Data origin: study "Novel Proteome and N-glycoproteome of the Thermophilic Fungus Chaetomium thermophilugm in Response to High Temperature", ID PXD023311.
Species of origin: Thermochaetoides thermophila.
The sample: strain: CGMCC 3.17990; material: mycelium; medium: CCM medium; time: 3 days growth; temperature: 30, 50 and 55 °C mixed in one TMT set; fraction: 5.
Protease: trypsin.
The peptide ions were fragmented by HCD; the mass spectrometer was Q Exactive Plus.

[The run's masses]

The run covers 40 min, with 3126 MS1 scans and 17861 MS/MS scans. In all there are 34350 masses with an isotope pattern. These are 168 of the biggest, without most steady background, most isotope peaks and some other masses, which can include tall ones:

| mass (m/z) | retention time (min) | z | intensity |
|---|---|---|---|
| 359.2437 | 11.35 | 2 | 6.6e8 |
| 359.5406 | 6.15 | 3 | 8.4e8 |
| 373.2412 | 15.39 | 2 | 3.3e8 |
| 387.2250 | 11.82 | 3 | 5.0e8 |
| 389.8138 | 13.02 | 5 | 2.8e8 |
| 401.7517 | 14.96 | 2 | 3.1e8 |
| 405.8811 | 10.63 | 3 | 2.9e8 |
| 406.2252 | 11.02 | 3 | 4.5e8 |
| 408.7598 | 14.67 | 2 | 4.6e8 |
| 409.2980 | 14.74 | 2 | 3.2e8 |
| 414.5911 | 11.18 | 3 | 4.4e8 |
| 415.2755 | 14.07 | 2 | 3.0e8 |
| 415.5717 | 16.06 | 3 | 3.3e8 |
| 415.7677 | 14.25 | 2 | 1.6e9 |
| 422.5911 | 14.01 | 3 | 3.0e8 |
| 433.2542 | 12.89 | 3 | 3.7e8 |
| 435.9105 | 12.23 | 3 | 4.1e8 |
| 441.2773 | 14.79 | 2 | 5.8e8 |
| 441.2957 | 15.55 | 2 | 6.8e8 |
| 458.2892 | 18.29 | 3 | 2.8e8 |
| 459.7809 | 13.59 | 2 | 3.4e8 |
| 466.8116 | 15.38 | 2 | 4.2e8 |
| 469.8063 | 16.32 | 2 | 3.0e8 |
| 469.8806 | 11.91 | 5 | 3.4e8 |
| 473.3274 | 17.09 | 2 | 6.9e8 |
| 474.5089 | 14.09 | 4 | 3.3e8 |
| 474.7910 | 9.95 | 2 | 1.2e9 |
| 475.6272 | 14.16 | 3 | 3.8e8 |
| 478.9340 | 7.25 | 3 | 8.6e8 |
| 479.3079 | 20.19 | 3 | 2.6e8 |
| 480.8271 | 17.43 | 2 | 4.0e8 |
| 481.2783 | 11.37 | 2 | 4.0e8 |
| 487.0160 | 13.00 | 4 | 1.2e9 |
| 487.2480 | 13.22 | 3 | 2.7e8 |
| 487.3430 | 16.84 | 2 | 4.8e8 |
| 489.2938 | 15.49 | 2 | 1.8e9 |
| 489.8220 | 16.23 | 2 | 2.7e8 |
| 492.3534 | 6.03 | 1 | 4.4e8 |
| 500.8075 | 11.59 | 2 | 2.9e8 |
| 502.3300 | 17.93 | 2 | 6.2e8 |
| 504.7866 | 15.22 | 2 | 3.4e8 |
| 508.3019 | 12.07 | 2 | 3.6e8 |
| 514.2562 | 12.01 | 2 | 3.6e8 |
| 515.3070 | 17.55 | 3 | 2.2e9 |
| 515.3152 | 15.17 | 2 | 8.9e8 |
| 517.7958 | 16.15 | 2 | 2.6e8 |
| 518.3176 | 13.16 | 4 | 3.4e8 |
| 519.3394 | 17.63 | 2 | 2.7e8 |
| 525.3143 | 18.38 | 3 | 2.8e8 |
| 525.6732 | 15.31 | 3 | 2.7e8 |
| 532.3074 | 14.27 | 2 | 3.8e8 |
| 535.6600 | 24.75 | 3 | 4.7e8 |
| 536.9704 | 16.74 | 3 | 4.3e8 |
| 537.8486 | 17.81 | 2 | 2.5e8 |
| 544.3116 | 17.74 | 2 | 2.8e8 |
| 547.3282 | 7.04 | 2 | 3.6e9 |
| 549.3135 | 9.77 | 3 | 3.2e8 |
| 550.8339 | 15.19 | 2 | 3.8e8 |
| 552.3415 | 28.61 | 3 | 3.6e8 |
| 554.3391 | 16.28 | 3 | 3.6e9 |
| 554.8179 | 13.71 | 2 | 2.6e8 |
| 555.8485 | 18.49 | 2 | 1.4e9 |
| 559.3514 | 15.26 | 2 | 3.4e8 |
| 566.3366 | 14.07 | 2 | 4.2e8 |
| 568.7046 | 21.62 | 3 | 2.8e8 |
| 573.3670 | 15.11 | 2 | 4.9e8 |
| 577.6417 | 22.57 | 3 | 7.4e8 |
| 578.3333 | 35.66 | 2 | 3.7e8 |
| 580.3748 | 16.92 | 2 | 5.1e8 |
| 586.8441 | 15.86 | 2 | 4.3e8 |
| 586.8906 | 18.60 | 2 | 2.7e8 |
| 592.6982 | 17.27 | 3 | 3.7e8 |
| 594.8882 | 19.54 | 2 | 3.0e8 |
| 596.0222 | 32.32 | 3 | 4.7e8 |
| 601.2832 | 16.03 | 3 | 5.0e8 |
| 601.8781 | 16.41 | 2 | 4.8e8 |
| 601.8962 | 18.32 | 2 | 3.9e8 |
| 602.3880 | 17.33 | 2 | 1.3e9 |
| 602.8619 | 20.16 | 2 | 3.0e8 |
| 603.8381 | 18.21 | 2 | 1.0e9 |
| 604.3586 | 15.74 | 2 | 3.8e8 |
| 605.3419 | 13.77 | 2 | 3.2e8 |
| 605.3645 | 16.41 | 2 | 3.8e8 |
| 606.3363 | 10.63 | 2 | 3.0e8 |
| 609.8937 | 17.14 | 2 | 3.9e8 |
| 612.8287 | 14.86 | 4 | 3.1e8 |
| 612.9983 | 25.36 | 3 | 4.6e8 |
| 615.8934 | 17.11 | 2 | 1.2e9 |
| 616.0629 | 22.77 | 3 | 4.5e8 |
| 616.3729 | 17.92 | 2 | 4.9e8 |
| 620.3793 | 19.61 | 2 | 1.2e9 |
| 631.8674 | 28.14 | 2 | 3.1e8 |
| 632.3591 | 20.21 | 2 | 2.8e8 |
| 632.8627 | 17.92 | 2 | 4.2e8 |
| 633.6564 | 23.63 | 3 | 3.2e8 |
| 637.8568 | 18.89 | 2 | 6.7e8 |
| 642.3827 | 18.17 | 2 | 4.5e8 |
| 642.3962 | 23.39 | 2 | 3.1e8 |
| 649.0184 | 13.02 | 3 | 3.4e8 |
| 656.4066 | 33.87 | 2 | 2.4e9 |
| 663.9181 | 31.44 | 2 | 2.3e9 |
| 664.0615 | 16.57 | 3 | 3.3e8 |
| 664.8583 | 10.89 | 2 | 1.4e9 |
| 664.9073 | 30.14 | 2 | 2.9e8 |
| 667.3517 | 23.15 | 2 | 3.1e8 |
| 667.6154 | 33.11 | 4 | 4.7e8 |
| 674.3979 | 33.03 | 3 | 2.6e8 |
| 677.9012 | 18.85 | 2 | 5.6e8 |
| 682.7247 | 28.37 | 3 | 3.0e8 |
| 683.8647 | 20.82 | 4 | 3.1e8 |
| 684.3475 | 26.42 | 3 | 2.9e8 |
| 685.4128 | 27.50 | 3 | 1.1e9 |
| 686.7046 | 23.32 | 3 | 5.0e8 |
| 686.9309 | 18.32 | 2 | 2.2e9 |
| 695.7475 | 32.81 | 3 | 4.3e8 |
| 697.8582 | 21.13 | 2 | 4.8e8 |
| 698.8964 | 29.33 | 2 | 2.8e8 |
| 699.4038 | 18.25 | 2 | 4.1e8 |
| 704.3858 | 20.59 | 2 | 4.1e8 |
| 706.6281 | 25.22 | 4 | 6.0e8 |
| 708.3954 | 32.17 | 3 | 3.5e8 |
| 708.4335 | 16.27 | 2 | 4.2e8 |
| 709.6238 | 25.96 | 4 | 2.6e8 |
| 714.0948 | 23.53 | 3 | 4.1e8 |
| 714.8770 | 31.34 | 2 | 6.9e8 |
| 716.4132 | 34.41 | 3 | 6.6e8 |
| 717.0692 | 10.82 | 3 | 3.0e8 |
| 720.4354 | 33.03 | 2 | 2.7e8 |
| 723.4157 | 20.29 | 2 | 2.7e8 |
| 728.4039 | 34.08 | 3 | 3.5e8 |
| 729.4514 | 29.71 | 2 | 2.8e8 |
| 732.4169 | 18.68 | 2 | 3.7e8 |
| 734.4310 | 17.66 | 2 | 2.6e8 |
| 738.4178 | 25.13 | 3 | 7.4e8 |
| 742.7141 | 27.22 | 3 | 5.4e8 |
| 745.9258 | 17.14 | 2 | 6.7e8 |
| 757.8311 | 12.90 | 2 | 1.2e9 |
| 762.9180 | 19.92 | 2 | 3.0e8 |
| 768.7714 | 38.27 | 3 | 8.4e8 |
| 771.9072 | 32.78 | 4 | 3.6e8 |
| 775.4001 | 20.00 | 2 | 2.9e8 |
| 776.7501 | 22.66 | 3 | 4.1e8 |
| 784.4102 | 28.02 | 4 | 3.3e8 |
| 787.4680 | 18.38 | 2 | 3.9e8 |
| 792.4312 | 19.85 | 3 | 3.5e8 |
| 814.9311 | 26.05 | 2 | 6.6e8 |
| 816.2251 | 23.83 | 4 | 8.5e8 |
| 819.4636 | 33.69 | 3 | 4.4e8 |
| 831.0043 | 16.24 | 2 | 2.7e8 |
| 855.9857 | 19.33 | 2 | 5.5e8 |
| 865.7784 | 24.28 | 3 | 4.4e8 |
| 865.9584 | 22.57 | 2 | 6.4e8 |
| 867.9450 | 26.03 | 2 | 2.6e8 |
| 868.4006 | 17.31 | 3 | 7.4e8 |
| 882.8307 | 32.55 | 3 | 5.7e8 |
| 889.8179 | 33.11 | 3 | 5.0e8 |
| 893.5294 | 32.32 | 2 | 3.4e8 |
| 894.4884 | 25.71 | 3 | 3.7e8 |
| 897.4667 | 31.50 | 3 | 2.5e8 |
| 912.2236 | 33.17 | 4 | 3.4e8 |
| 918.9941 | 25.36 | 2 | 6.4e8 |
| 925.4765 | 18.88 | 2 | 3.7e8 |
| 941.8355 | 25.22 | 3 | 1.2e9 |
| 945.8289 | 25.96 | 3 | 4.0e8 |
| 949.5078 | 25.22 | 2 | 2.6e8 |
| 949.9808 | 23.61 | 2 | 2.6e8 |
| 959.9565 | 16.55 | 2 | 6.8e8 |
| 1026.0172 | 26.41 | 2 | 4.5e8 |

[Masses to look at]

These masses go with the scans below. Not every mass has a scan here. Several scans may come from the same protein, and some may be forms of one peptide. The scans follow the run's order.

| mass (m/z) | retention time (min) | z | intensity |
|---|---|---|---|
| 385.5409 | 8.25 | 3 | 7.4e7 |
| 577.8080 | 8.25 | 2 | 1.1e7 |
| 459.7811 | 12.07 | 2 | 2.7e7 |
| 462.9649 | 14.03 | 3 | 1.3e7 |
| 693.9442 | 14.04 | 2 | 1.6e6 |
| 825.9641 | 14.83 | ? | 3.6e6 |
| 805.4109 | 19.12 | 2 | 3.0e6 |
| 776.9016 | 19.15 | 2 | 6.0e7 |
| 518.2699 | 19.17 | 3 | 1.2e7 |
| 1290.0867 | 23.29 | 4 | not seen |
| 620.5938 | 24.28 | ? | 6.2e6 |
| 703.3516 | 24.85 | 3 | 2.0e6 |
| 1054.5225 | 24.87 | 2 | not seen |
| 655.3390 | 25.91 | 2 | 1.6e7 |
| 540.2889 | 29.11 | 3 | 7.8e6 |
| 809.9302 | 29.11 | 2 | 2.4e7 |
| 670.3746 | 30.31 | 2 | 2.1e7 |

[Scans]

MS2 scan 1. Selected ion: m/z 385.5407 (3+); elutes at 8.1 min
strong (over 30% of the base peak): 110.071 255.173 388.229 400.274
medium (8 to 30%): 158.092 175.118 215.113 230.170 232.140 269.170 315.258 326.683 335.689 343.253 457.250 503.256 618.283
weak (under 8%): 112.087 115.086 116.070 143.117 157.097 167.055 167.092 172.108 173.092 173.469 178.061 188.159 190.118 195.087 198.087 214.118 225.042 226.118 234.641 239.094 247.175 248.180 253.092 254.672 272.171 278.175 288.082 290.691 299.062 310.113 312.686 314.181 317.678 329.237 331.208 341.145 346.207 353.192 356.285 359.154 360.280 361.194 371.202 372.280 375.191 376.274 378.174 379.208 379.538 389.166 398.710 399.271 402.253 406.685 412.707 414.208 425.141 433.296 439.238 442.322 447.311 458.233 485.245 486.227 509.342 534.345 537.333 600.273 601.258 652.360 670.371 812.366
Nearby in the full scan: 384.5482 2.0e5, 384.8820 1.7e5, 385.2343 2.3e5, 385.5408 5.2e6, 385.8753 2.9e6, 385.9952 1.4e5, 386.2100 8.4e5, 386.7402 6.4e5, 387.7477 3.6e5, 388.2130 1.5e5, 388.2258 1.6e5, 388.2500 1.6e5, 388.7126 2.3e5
Interpreted peaks: b2+ 400.274; immonium H 110.071; y4+ 388.229; y5+ 503.256; b3++ 269.170; whole tag 230.170; y6+ 618.283; b4++ 326.683; b1+ 343.253; y1+ 175.118; y2-NH3+ 215.113; a1+ 315.258; y2+ 232.140; y1-NH3+ 158.092; b3+ 537.333; a2+ 372.280; y4-NH3+ 371.202; y5-NH3+ 486.227; a3+ 509.342; y3+ 331.208; int. GH-CO 167.092; int. GH 195.087; y6-H2O+ 600.273; b6++ 412.707; immonium R-NH3 112.087; int. DN[+0.9840]G 288.082; b5-H2O++ 375.191; y7++ 378.174; y3-NH3+ 314.181; y6-NH3+ 601.258; int. HD 253.092; y8++ 406.685; y8+ 812.366; b4+ 652.360; int. GV 157.097; b4-H2O++ 317.678; precursor-H2O+++ 379.538; int. GVG 214.118; int. GHD 310.113; int. GHDN[+0.9840] 425.141
Putative peptide: [+229.1629]-IGHDN[+0.9840]GVGR
Reliability: confident, 99%

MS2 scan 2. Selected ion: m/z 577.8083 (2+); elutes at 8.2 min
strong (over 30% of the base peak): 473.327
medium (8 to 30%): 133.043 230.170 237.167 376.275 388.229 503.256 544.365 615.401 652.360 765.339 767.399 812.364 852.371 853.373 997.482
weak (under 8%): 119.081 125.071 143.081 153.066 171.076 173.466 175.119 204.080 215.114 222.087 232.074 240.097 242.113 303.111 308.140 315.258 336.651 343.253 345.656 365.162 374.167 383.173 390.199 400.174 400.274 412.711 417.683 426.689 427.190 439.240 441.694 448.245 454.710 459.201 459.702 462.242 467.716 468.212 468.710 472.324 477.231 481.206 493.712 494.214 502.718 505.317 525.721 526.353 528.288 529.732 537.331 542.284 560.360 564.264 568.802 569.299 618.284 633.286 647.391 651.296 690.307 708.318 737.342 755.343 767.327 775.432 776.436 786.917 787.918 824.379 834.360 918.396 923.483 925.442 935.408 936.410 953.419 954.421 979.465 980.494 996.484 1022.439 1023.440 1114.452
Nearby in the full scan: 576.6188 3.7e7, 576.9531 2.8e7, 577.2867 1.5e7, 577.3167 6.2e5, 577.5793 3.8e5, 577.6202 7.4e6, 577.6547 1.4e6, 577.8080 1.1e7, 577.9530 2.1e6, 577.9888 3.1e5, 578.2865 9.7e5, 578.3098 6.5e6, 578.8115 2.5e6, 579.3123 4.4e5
Same neutral mass as scan 1, at another charge and at about the same time. Recurring here: that scan's b3+, b4+, b6++, y1+, y4+, y5+, y6+ and y8+.
Interpreted peaks: y4+ 388.229; whole tag 230.170; y5+ 503.256; b4+ 652.360; y8+ 812.364; b6++ 412.711; y1+ 175.119; b1+ 343.253; precursor-NH3++ 569.299; a1+ 315.258; precursor-H2O++ 568.802; b8+ 980.494; b2+ 400.274; b7+ 923.483; y6+ 618.284; y7+ 755.343; b3+ 537.331; y2-NH3+ 215.114; b7++ 462.242
Putative peptide: [+229.1629]-IGHDN[+0.9840]GVGR
Reliability: confident, 99%

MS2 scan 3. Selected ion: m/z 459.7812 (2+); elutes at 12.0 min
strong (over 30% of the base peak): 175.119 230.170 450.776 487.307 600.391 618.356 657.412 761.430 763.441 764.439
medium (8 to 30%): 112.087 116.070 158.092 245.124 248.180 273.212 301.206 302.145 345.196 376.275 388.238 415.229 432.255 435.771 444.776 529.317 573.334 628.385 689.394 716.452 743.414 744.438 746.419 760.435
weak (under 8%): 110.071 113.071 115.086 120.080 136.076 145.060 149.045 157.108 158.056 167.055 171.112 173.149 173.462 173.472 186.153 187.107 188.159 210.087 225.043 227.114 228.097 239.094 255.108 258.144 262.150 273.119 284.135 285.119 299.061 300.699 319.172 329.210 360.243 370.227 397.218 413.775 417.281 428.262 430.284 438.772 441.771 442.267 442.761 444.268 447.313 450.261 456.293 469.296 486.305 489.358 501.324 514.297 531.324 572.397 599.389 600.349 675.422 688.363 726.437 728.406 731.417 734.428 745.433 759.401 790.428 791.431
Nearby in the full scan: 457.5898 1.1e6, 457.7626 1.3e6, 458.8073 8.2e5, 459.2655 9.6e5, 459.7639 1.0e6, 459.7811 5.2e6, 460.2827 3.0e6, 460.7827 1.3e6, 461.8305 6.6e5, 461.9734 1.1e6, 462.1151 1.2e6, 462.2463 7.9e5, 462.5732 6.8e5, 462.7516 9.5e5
Interpreted peaks: b3+ 487.307; y1+ 175.119; b5+ 657.412; b4+ 600.391; whole tag 230.170; precursor-H2O++ 450.776; y6+ 618.356; y1-NH3+ 158.092; b2+ 388.238; y3-NH3+ 302.145; b6+ 744.438; y2-NH3+ 245.124; b1+ 301.206; a6+ 716.452; immonium R-NH3 112.087; a1+ 273.212; y4-NH3+ 415.229; y4+ 432.255; y3+ 319.172; y5+ 531.324; a4+ 572.397; b3-H2O+ 469.296; b6-H2O+ 726.437; y2+ 262.150; int. LGS 258.144; a2+ 360.243; int. GS 145.060; int. SV 187.107; y1-H2O+ 157.108; y6-H2O+ 600.349; int. LG 171.112; y5-NH3+ 514.297; b2-H2O+ 370.227
Putative peptide: [+229.1629]-ASVLGSR
Reliability: confident, 99%

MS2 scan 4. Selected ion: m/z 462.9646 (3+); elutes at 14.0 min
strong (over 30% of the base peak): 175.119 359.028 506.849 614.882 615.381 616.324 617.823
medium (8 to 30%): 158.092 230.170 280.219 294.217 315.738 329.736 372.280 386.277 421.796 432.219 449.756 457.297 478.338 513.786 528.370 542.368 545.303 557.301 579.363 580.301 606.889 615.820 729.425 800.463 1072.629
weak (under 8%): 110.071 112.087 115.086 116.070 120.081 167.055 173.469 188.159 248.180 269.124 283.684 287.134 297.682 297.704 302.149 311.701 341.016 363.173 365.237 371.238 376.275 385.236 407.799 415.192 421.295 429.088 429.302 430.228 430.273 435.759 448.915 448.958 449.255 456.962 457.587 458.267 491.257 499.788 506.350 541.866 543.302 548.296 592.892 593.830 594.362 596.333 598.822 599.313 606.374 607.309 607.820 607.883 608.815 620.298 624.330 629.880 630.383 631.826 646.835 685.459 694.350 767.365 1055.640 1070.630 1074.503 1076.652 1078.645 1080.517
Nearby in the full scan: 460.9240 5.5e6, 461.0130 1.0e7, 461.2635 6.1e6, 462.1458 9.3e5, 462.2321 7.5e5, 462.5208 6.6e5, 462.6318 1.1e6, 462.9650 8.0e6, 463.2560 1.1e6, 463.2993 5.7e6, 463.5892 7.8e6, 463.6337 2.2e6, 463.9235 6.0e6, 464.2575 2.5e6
Interpreted peaks: y1+ 175.119; b6++ 506.849; b7++ 542.368; b4++ 421.796; b8++ 606.889; whole tag 230.170; b3++ 386.277; b2++ 329.736; y8+ 800.463; b5++ 478.338; y1-NH3+ 158.092; y5+ 545.303; b1++ 294.217; y4+ 432.219; y7+ 729.425; immonium R-NH3 112.087; precursor-H2O+++ 456.962; y2-NH3+ 287.134; y4-NH3+ 415.192; y6-NH3+ 599.313
Putative peptide: [+229.1629]-K[+229.1629]ALALGAER
Reliability: confident, 99%

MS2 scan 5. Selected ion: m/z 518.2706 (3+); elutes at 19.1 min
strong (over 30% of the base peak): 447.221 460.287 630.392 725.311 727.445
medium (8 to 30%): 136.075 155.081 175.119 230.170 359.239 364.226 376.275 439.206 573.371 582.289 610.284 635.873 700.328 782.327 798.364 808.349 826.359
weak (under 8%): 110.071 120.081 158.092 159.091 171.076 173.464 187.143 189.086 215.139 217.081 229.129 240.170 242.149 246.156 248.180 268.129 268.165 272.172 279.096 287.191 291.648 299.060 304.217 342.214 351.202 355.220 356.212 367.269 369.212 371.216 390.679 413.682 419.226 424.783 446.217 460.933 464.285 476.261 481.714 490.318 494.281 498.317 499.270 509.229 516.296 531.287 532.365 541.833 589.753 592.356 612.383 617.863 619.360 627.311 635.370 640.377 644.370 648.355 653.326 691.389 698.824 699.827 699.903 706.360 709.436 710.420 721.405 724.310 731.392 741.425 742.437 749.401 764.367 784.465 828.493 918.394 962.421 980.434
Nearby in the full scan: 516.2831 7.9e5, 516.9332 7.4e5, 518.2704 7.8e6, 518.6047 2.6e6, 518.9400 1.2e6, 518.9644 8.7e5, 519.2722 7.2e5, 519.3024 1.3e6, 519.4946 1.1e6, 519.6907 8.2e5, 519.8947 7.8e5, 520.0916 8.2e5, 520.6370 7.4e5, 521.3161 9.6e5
Interpreted peaks: b4+ 725.311; y7+ 727.445; y6+ 630.392; b2+ 447.221; y4+ 460.287; b5+ 826.359; y7++ 364.226; immonium Y 136.075; b3+ 610.284; y5+ 573.371; a5+ 798.364; y1+ 175.119; int. PG 155.081; a3+ 582.289; whole tag 230.170; y3+ 359.239; b5-H2O+ 808.349; a2+ 419.226; y8+ 828.493; b7+ 980.434; int. PGL 268.165; int. DT 217.081; y2+ 246.156; y7-NH3+ 710.420; y2-NH3+ 229.129; b1+ 287.191; y6-H2O+ 612.383; int. TPGL 369.212; int. YD 279.096; y7-H2O++ 355.220; y7-H2O+ 709.436; b7-H2O+ 962.421; int. LT-CO 187.143; y1-NH3+ 158.092; int. LT 215.139; y3-NH3+ 342.214; int. DT-CO 189.086
Putative peptide: [+229.1629]-GC[+57.0215]YDTPGLTIAR
Reliability: confident, 99%

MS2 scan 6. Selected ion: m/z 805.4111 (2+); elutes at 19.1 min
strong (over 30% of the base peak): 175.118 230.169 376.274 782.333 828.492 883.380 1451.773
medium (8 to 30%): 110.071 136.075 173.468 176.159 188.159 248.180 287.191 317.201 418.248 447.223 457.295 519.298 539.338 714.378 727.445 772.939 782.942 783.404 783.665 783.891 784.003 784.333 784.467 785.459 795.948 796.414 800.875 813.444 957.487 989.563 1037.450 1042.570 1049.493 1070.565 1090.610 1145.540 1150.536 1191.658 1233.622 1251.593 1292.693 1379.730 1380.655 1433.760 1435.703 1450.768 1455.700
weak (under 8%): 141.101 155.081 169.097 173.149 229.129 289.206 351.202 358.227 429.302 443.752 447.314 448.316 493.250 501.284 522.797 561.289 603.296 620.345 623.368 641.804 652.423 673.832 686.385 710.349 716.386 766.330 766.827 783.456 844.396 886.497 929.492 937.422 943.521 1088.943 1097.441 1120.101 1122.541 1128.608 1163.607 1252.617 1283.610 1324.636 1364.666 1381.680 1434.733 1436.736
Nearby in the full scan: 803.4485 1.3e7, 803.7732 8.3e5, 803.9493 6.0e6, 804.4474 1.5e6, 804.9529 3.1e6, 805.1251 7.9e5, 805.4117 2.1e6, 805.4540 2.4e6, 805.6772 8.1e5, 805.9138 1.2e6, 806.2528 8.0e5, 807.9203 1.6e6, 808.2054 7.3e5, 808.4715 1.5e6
Against scan 5, this peptide measures about 57.02 Da heavier. Recurring here: that scan's b1+, b2+, y1+, y7+ and y8+. Moved by the same mass: scan 5's b4+ to 782.333, b5+ to 883.380, b7+ to 1037.450.
Interpreted peaks: whole tag 230.169; b4+ 782.333; y8+ 828.492; y1+ 175.118; b5+ 883.380; y7+ 727.445; b7+ 1037.450; b9+ 1251.593; b8+ 1150.536; precursor-H2O++ 796.414; immonium Y 136.075; b1+ 287.191; b11+ 1435.703; b2+ 447.223; y2-NH3+ 229.129; y10+ 1163.607; a8+ 1122.541; b10+ 1364.666
Putative peptide: [+229.1629]-GC[+57.0215]YD[+57.0215]TPGLTIAR
Reliability: leaning, 65%

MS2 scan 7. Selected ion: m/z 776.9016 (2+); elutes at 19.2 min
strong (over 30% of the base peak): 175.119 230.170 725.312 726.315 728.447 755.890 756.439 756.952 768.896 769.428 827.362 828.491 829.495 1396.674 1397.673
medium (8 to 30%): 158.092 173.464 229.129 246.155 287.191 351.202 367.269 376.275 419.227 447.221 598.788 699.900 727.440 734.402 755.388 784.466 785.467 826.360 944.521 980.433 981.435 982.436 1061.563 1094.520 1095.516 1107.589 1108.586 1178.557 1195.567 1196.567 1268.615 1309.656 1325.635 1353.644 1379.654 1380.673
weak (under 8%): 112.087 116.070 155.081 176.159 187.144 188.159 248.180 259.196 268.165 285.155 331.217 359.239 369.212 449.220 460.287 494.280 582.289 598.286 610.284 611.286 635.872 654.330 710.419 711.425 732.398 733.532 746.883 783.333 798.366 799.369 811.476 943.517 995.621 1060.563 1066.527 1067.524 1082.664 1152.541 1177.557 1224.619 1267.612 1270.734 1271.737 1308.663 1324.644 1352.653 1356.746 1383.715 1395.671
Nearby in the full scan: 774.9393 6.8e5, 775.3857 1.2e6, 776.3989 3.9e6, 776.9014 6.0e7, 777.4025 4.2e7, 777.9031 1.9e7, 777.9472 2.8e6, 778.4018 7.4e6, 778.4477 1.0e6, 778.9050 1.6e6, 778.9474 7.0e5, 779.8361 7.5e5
The same neutral mass as scan 5, in a different charge state and at about the same time. Shared peaks include that scan's b5+, b7+, y1+, y2+, y3+, y4+, y7+ and y8+.
Interpreted peaks: y8+ 828.491; b4+ 725.312; y1+ 175.119; whole tag 230.170; b5+ 826.360; y7+ 727.440; y2-NH3+ 229.129; b1+ 287.191; b2+ 447.221; a2+ 419.227; y1-NH3+ 158.092; b7+ 980.433; y2+ 246.155; int. PGL 268.165; b3+ 610.284; a3+ 582.289; a1+ 259.196; y4+ 460.287; int. TPGL 369.212; immonium R-NH3 112.087; a5+ 798.366; y7-NH3+ 710.419; y9+ 943.517; y3+ 359.239
Putative peptide: [+229.1629]-GC[+57.0215]YDTPGLTIAR
Reliability: confident, 99%

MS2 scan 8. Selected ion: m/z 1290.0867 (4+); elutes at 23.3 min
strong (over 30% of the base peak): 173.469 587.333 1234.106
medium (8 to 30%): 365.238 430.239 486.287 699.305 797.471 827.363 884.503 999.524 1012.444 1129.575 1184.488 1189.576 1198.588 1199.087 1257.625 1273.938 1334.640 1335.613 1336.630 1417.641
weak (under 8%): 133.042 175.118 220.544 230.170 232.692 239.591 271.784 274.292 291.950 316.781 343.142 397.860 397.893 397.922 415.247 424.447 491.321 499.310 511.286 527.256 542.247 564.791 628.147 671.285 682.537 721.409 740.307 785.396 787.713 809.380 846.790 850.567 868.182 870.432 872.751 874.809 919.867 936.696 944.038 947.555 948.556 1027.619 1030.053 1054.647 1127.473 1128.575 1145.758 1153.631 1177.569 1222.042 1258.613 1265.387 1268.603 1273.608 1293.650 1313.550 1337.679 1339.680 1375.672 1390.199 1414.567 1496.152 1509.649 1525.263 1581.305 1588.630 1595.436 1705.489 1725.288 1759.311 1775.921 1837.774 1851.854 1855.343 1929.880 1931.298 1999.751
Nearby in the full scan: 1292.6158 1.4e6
Interpreted peaks: none
Putative peptide: unidentified

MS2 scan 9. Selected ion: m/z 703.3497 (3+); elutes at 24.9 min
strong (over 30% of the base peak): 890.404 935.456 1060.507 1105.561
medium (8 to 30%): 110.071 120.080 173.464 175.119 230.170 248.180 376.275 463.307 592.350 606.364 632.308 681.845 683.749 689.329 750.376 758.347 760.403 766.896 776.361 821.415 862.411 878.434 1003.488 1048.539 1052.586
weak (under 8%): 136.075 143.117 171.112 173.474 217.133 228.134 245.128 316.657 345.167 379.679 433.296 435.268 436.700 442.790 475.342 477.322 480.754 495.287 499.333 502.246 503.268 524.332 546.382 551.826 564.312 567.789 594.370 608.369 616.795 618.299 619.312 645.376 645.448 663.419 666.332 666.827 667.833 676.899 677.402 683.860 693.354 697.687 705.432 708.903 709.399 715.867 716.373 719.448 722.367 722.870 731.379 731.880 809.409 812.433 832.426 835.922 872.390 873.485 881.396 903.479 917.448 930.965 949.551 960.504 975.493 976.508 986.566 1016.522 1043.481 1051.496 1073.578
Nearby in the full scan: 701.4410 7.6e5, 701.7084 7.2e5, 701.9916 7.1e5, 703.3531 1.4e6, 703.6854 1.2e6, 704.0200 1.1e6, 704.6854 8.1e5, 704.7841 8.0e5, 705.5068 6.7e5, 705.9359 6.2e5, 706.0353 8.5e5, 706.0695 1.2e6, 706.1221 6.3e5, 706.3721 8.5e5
Interpreted peaks: y9+ 935.456; b7+ 890.404; b9+ 1060.507; y11+ 1105.561; y8+ 878.434; b4+ 632.308; y6+ 750.376; whole tag 230.170; y10+ 1048.539; y1+ 175.119; b6+ 776.361; b5+ 689.329; y7+ 821.415; b8+ 1003.488; immonium F 120.080; a7+ 862.411; b6-H2O+ 758.347; b7-H2O+ 872.390; y4+ 564.312; b9-NH3+ 1043.481; b3+ 503.268; int. LG-CO 143.117; y3+ 435.268; int. LG 171.112; y5+ 693.354; a8+ 975.493; int. NL 228.134; y9-H2O+ 917.448
Putative peptide: [+229.1629]-GSEEGSNLGIGGAGEEFLR
Reliability: confident, 99%

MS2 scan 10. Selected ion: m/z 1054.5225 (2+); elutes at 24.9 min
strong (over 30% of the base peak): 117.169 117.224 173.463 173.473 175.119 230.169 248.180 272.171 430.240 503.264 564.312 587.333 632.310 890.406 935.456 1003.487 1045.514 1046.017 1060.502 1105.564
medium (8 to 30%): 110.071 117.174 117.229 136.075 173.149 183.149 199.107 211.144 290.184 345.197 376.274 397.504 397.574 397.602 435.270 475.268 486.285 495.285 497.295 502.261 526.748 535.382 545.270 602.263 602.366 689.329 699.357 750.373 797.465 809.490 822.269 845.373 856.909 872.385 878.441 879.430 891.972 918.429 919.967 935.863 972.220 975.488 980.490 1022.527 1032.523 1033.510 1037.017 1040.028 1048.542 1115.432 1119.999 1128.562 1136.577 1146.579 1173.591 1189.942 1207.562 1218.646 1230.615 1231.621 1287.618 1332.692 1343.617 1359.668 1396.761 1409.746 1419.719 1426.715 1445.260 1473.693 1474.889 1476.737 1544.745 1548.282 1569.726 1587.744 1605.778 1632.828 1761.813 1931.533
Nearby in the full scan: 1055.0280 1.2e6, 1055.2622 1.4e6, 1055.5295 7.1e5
Same neutral mass as scan 9, in a different charge state and at about the same time. Shared peaks include that scan's y1+, y3+, y4+, y6+, y8+, y9+, y10+ and y11+.
Interpreted peaks: precursor-NH3++ 1046.017; precursor-H2O++ 1045.514; whole tag 230.169; y11+ 1105.564; b9+ 1060.502; y1+ 175.119; b4+ 632.310; y9+ 935.456; b7+ 890.406; b8+ 1003.487; b3+ 503.264; y4+ 564.312; b10+ 1173.591; y15+ 1476.737; y3+ 435.270; y16+ 1605.778; y12+ 1218.646; b5+ 689.329; b12+ 1287.618; y14+ 1419.719; y13+ 1332.692; y6+ 750.373; a8+ 975.488; b11+ M+1 1231.621; y8+ 878.441; a3+ 475.268; y10+ 1048.542; b11+ 1230.615; b15+ 1544.745; b7-H2O+ 872.385; y9-NH3+ 918.429
Putative peptide: [+229.1629]-GSEEGSNLGIGGAGEEFLR
Reliability: confident, 99%

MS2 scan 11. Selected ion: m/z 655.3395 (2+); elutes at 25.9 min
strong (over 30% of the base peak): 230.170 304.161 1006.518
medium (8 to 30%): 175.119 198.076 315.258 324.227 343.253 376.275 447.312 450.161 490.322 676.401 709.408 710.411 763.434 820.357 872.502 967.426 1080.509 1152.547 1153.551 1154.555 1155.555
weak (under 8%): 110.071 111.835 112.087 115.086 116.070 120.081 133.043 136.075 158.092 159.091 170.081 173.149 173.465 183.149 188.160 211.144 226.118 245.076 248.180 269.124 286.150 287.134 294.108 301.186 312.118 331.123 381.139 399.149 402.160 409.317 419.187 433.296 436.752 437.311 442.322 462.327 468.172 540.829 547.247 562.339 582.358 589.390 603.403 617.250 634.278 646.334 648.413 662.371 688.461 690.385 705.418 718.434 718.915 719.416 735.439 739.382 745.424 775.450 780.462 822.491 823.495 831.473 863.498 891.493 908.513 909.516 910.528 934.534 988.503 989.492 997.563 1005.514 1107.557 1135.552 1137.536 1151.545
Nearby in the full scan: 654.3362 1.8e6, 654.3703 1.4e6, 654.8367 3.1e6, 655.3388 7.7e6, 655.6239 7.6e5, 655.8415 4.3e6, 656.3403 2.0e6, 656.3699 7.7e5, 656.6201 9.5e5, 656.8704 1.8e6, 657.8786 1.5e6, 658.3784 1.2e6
Interpreted peaks: y2+ 304.161; b6+ 1006.518; whole tag 230.170; y1+ 175.119; y7+ 967.426; b1+ 343.253; b2+ 490.322; b3+ 676.401; y6+ 820.357; b4+ 763.434; a1+ 315.258; b7+ 1135.552; b5+ 891.493; y5+ 634.278; precursor-H2O++ 646.334; y1-NH3+ 158.092; y2-NH3+ 287.134; immonium F 120.081; a2+ 462.327; y2-H2O+ 286.150; y3-NH3+ 402.160; b4-H2O+ 745.424; immonium W 159.091; a5+ 863.498; immonium R-NH3 112.087; int. DE 245.076; b6-NH3+ 989.492; a4+ 735.439; y3+ 419.187; int. SQD 331.123; y5-NH3+ 617.250; b6-H2O+ 988.503; y4+ 547.247
Putative peptide: [+229.1629]-LFWSQDER
Reliability: confident, 99%

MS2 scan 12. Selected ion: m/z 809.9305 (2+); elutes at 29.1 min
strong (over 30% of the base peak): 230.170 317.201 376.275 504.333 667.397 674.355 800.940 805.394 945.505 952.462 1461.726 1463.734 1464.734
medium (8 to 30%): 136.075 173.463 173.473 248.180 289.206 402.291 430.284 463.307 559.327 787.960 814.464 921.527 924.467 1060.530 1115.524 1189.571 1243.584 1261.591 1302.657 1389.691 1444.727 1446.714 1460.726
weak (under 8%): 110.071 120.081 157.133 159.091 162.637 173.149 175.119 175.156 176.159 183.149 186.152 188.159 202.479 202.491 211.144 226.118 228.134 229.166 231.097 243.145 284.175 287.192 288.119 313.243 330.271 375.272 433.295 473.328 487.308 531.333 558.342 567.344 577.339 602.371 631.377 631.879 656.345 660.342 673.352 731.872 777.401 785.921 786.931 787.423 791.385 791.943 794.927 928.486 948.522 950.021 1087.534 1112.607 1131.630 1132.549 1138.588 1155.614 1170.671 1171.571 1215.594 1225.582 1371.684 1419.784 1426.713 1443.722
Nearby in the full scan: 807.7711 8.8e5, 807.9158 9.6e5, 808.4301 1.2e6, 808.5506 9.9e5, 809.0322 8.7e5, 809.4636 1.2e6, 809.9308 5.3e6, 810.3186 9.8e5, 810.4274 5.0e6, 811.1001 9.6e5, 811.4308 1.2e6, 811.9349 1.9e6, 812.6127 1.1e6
Interpreted peaks: b4+ 674.355; whole tag 230.170; y5+ 945.505; y1+ 376.275; b6+ 952.462; b5+ 805.394; y3+ 667.397; y2+ 504.333; b1+ 317.201; b7+ 1115.524; y4+ 814.464; b3+ 559.327; y6+ 1060.530; b8+ 1243.584; y7+ 1189.571; y8+ 1302.657; b2+ 430.284; a6+ 924.467; immonium Y 136.075; a2+ 402.291; a1+ 289.206; a3+ 531.333; a7+ 1087.534; immonium F 120.081; y2-NH3+ 487.308; a5+ 777.401; a8+ 1215.594; b8-H2O+ 1225.582; y7-H2O+ 1171.571; b4-H2O+ 656.345; y5-NH3+ 928.486
Putative peptide: [+229.1629]-SLEDMFYQK[+229.1629]
Reliability: confident, 99%

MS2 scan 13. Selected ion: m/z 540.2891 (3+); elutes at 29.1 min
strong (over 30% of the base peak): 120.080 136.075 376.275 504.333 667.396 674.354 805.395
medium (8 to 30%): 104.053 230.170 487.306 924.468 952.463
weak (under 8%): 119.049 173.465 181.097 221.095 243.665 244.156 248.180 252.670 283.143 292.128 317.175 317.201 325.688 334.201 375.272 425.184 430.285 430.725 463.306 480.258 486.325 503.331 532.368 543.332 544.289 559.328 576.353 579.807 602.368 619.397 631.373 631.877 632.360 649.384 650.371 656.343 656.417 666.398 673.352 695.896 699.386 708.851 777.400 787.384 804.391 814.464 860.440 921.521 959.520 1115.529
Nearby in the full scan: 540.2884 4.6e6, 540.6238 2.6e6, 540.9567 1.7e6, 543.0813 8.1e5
Same neutral mass as scan 12, at another charge and at about the same time. The peaks in common include that scan's b4+, b5+, b6+, b7+, y1+, y2+, y3+ and y4+.
Interpreted peaks: b4+ 674.354; b5+ 805.395; y2+ 504.333; y1+ 376.275; immonium F 120.080; immonium Y 136.075; y3+ 667.396; b6+ 952.463; y2-NH3+ 487.306; a6+ 924.468; whole tag 230.170; immonium M 104.053; y4+ 814.464; b3+ 559.328; a5+ 777.400; y2-NH3++ 244.156; b2+ 430.285; int. YQ 292.128; y2-H2O+ 486.325; b1+ 317.201; y3-NH3+ 650.371; y3++ 334.201; y3-NH3++ 325.688; b7+ 1115.529; b4-H2O+ 656.343; y2++ 252.670; y3-H2O+ 649.384; b5-H2O+ 787.384
Putative peptide: [+229.1629]-SLEDMFYQK[+229.1629]
Reliability: confident, 99%

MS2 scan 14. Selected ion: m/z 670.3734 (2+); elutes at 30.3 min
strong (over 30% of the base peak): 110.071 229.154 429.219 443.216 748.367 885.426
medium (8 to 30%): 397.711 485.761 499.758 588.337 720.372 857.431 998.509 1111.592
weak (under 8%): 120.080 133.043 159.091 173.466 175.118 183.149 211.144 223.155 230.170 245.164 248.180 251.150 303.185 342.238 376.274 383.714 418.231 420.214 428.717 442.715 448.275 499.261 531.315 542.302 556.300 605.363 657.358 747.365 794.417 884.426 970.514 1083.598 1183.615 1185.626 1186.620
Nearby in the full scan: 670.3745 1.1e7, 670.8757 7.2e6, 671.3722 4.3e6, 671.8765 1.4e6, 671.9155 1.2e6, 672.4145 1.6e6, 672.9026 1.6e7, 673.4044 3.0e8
Interpreted peaks: b6++ 443.216; b5+ 748.367; b6+ 885.426; immonium H 110.071; y2+ 229.154; b7++ 499.758; b7+ 998.509; a5+ 720.372; a6+ 857.431; b8+ 1111.592; b4+ 588.337; b8++ 556.300; y3+ 342.238; a7+ 970.514; b3+ 531.315; whole tag 230.170; b2+ 418.231; y2-H2O+ 211.144; immonium C(cam) 133.043; a8+ 1083.598; int. HI-CO 223.155; int. HI 251.150
Putative peptide: [+229.1629]-GMLGC[+57.0215]HILPL
Reliability: confident, 99%

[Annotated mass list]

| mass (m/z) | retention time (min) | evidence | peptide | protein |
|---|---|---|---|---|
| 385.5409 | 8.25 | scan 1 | [+229.1629]-IGHDN[+0.9840]GVGR | Argininosuccinate synthase (G0S254) |
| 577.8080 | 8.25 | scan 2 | [+229.1629]-IGHDN[+0.9840]GVGR | Argininosuccinate synthase (G0S254) |
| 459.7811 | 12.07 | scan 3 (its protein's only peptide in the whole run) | [+229.1629]-ASVLGSR | Large ribosomal subunit protein bL21m (G0S078) (rests on one peptide) |
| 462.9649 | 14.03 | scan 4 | [+229.1629]-K[+229.1629]ALALGAER | Argininosuccinate synthase (G0S254) |
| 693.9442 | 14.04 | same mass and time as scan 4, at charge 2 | [+229.1629]-K[+229.1629]ALALGAER | Argininosuccinate synthase (G0S254) |
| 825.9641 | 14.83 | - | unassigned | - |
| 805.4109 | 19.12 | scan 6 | [+229.1629]-GC[+57.0215]YD[+57.0215]TPGLTIAR (uncertain) | Argininosuccinate synthase (G0S254), if the peptide is right |
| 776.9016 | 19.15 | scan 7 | [+229.1629]-GC[+57.0215]YDTPGLTIAR | Argininosuccinate synthase (G0S254) |
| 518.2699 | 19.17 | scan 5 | [+229.1629]-GC[+57.0215]YDTPGLTIAR | Argininosuccinate synthase (G0S254) |
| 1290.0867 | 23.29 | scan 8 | unassigned | - |
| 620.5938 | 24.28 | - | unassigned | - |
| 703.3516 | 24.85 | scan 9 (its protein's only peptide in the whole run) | [+229.1629]-GSEEGSNLGIGGAGEEFLR | DNA replication complex GINS protein PSF3 (G0S340) (rests on one peptide) |
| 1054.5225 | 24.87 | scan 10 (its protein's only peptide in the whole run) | [+229.1629]-GSEEGSNLGIGGAGEEFLR | DNA replication complex GINS protein PSF3 (G0S340) (rests on one peptide) |
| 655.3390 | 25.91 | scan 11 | [+229.1629]-LFWSQDER | Argininosuccinate synthase (G0S254) |
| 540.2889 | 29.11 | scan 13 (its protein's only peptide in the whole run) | [+229.1629]-SLEDMFYQK[+229.1629] | V-type proton ATPase subunit (G0RYF7) (rests on one peptide) |
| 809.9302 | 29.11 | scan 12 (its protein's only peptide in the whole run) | [+229.1629]-SLEDMFYQK[+229.1629] | V-type proton ATPase subunit (G0RYF7) (rests on one peptide) |
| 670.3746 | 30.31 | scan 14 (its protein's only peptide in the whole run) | [+229.1629]-GMLGC[+57.0215]HILPL | Probable 26S proteasome regulatory subunit p27 (G0SBL2) (rests on one peptide) |

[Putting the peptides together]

- Scans 1, 2, 4, 5, 7 and 11: 4 peptides of Argininosuccinate synthase (CTHT_0016030, G0S254, Chaetomium thermophilum). These scans cover residues 75-83, 280-288, 303-314 and 860-867 of its 981 residues. Scan 6 may belong here too.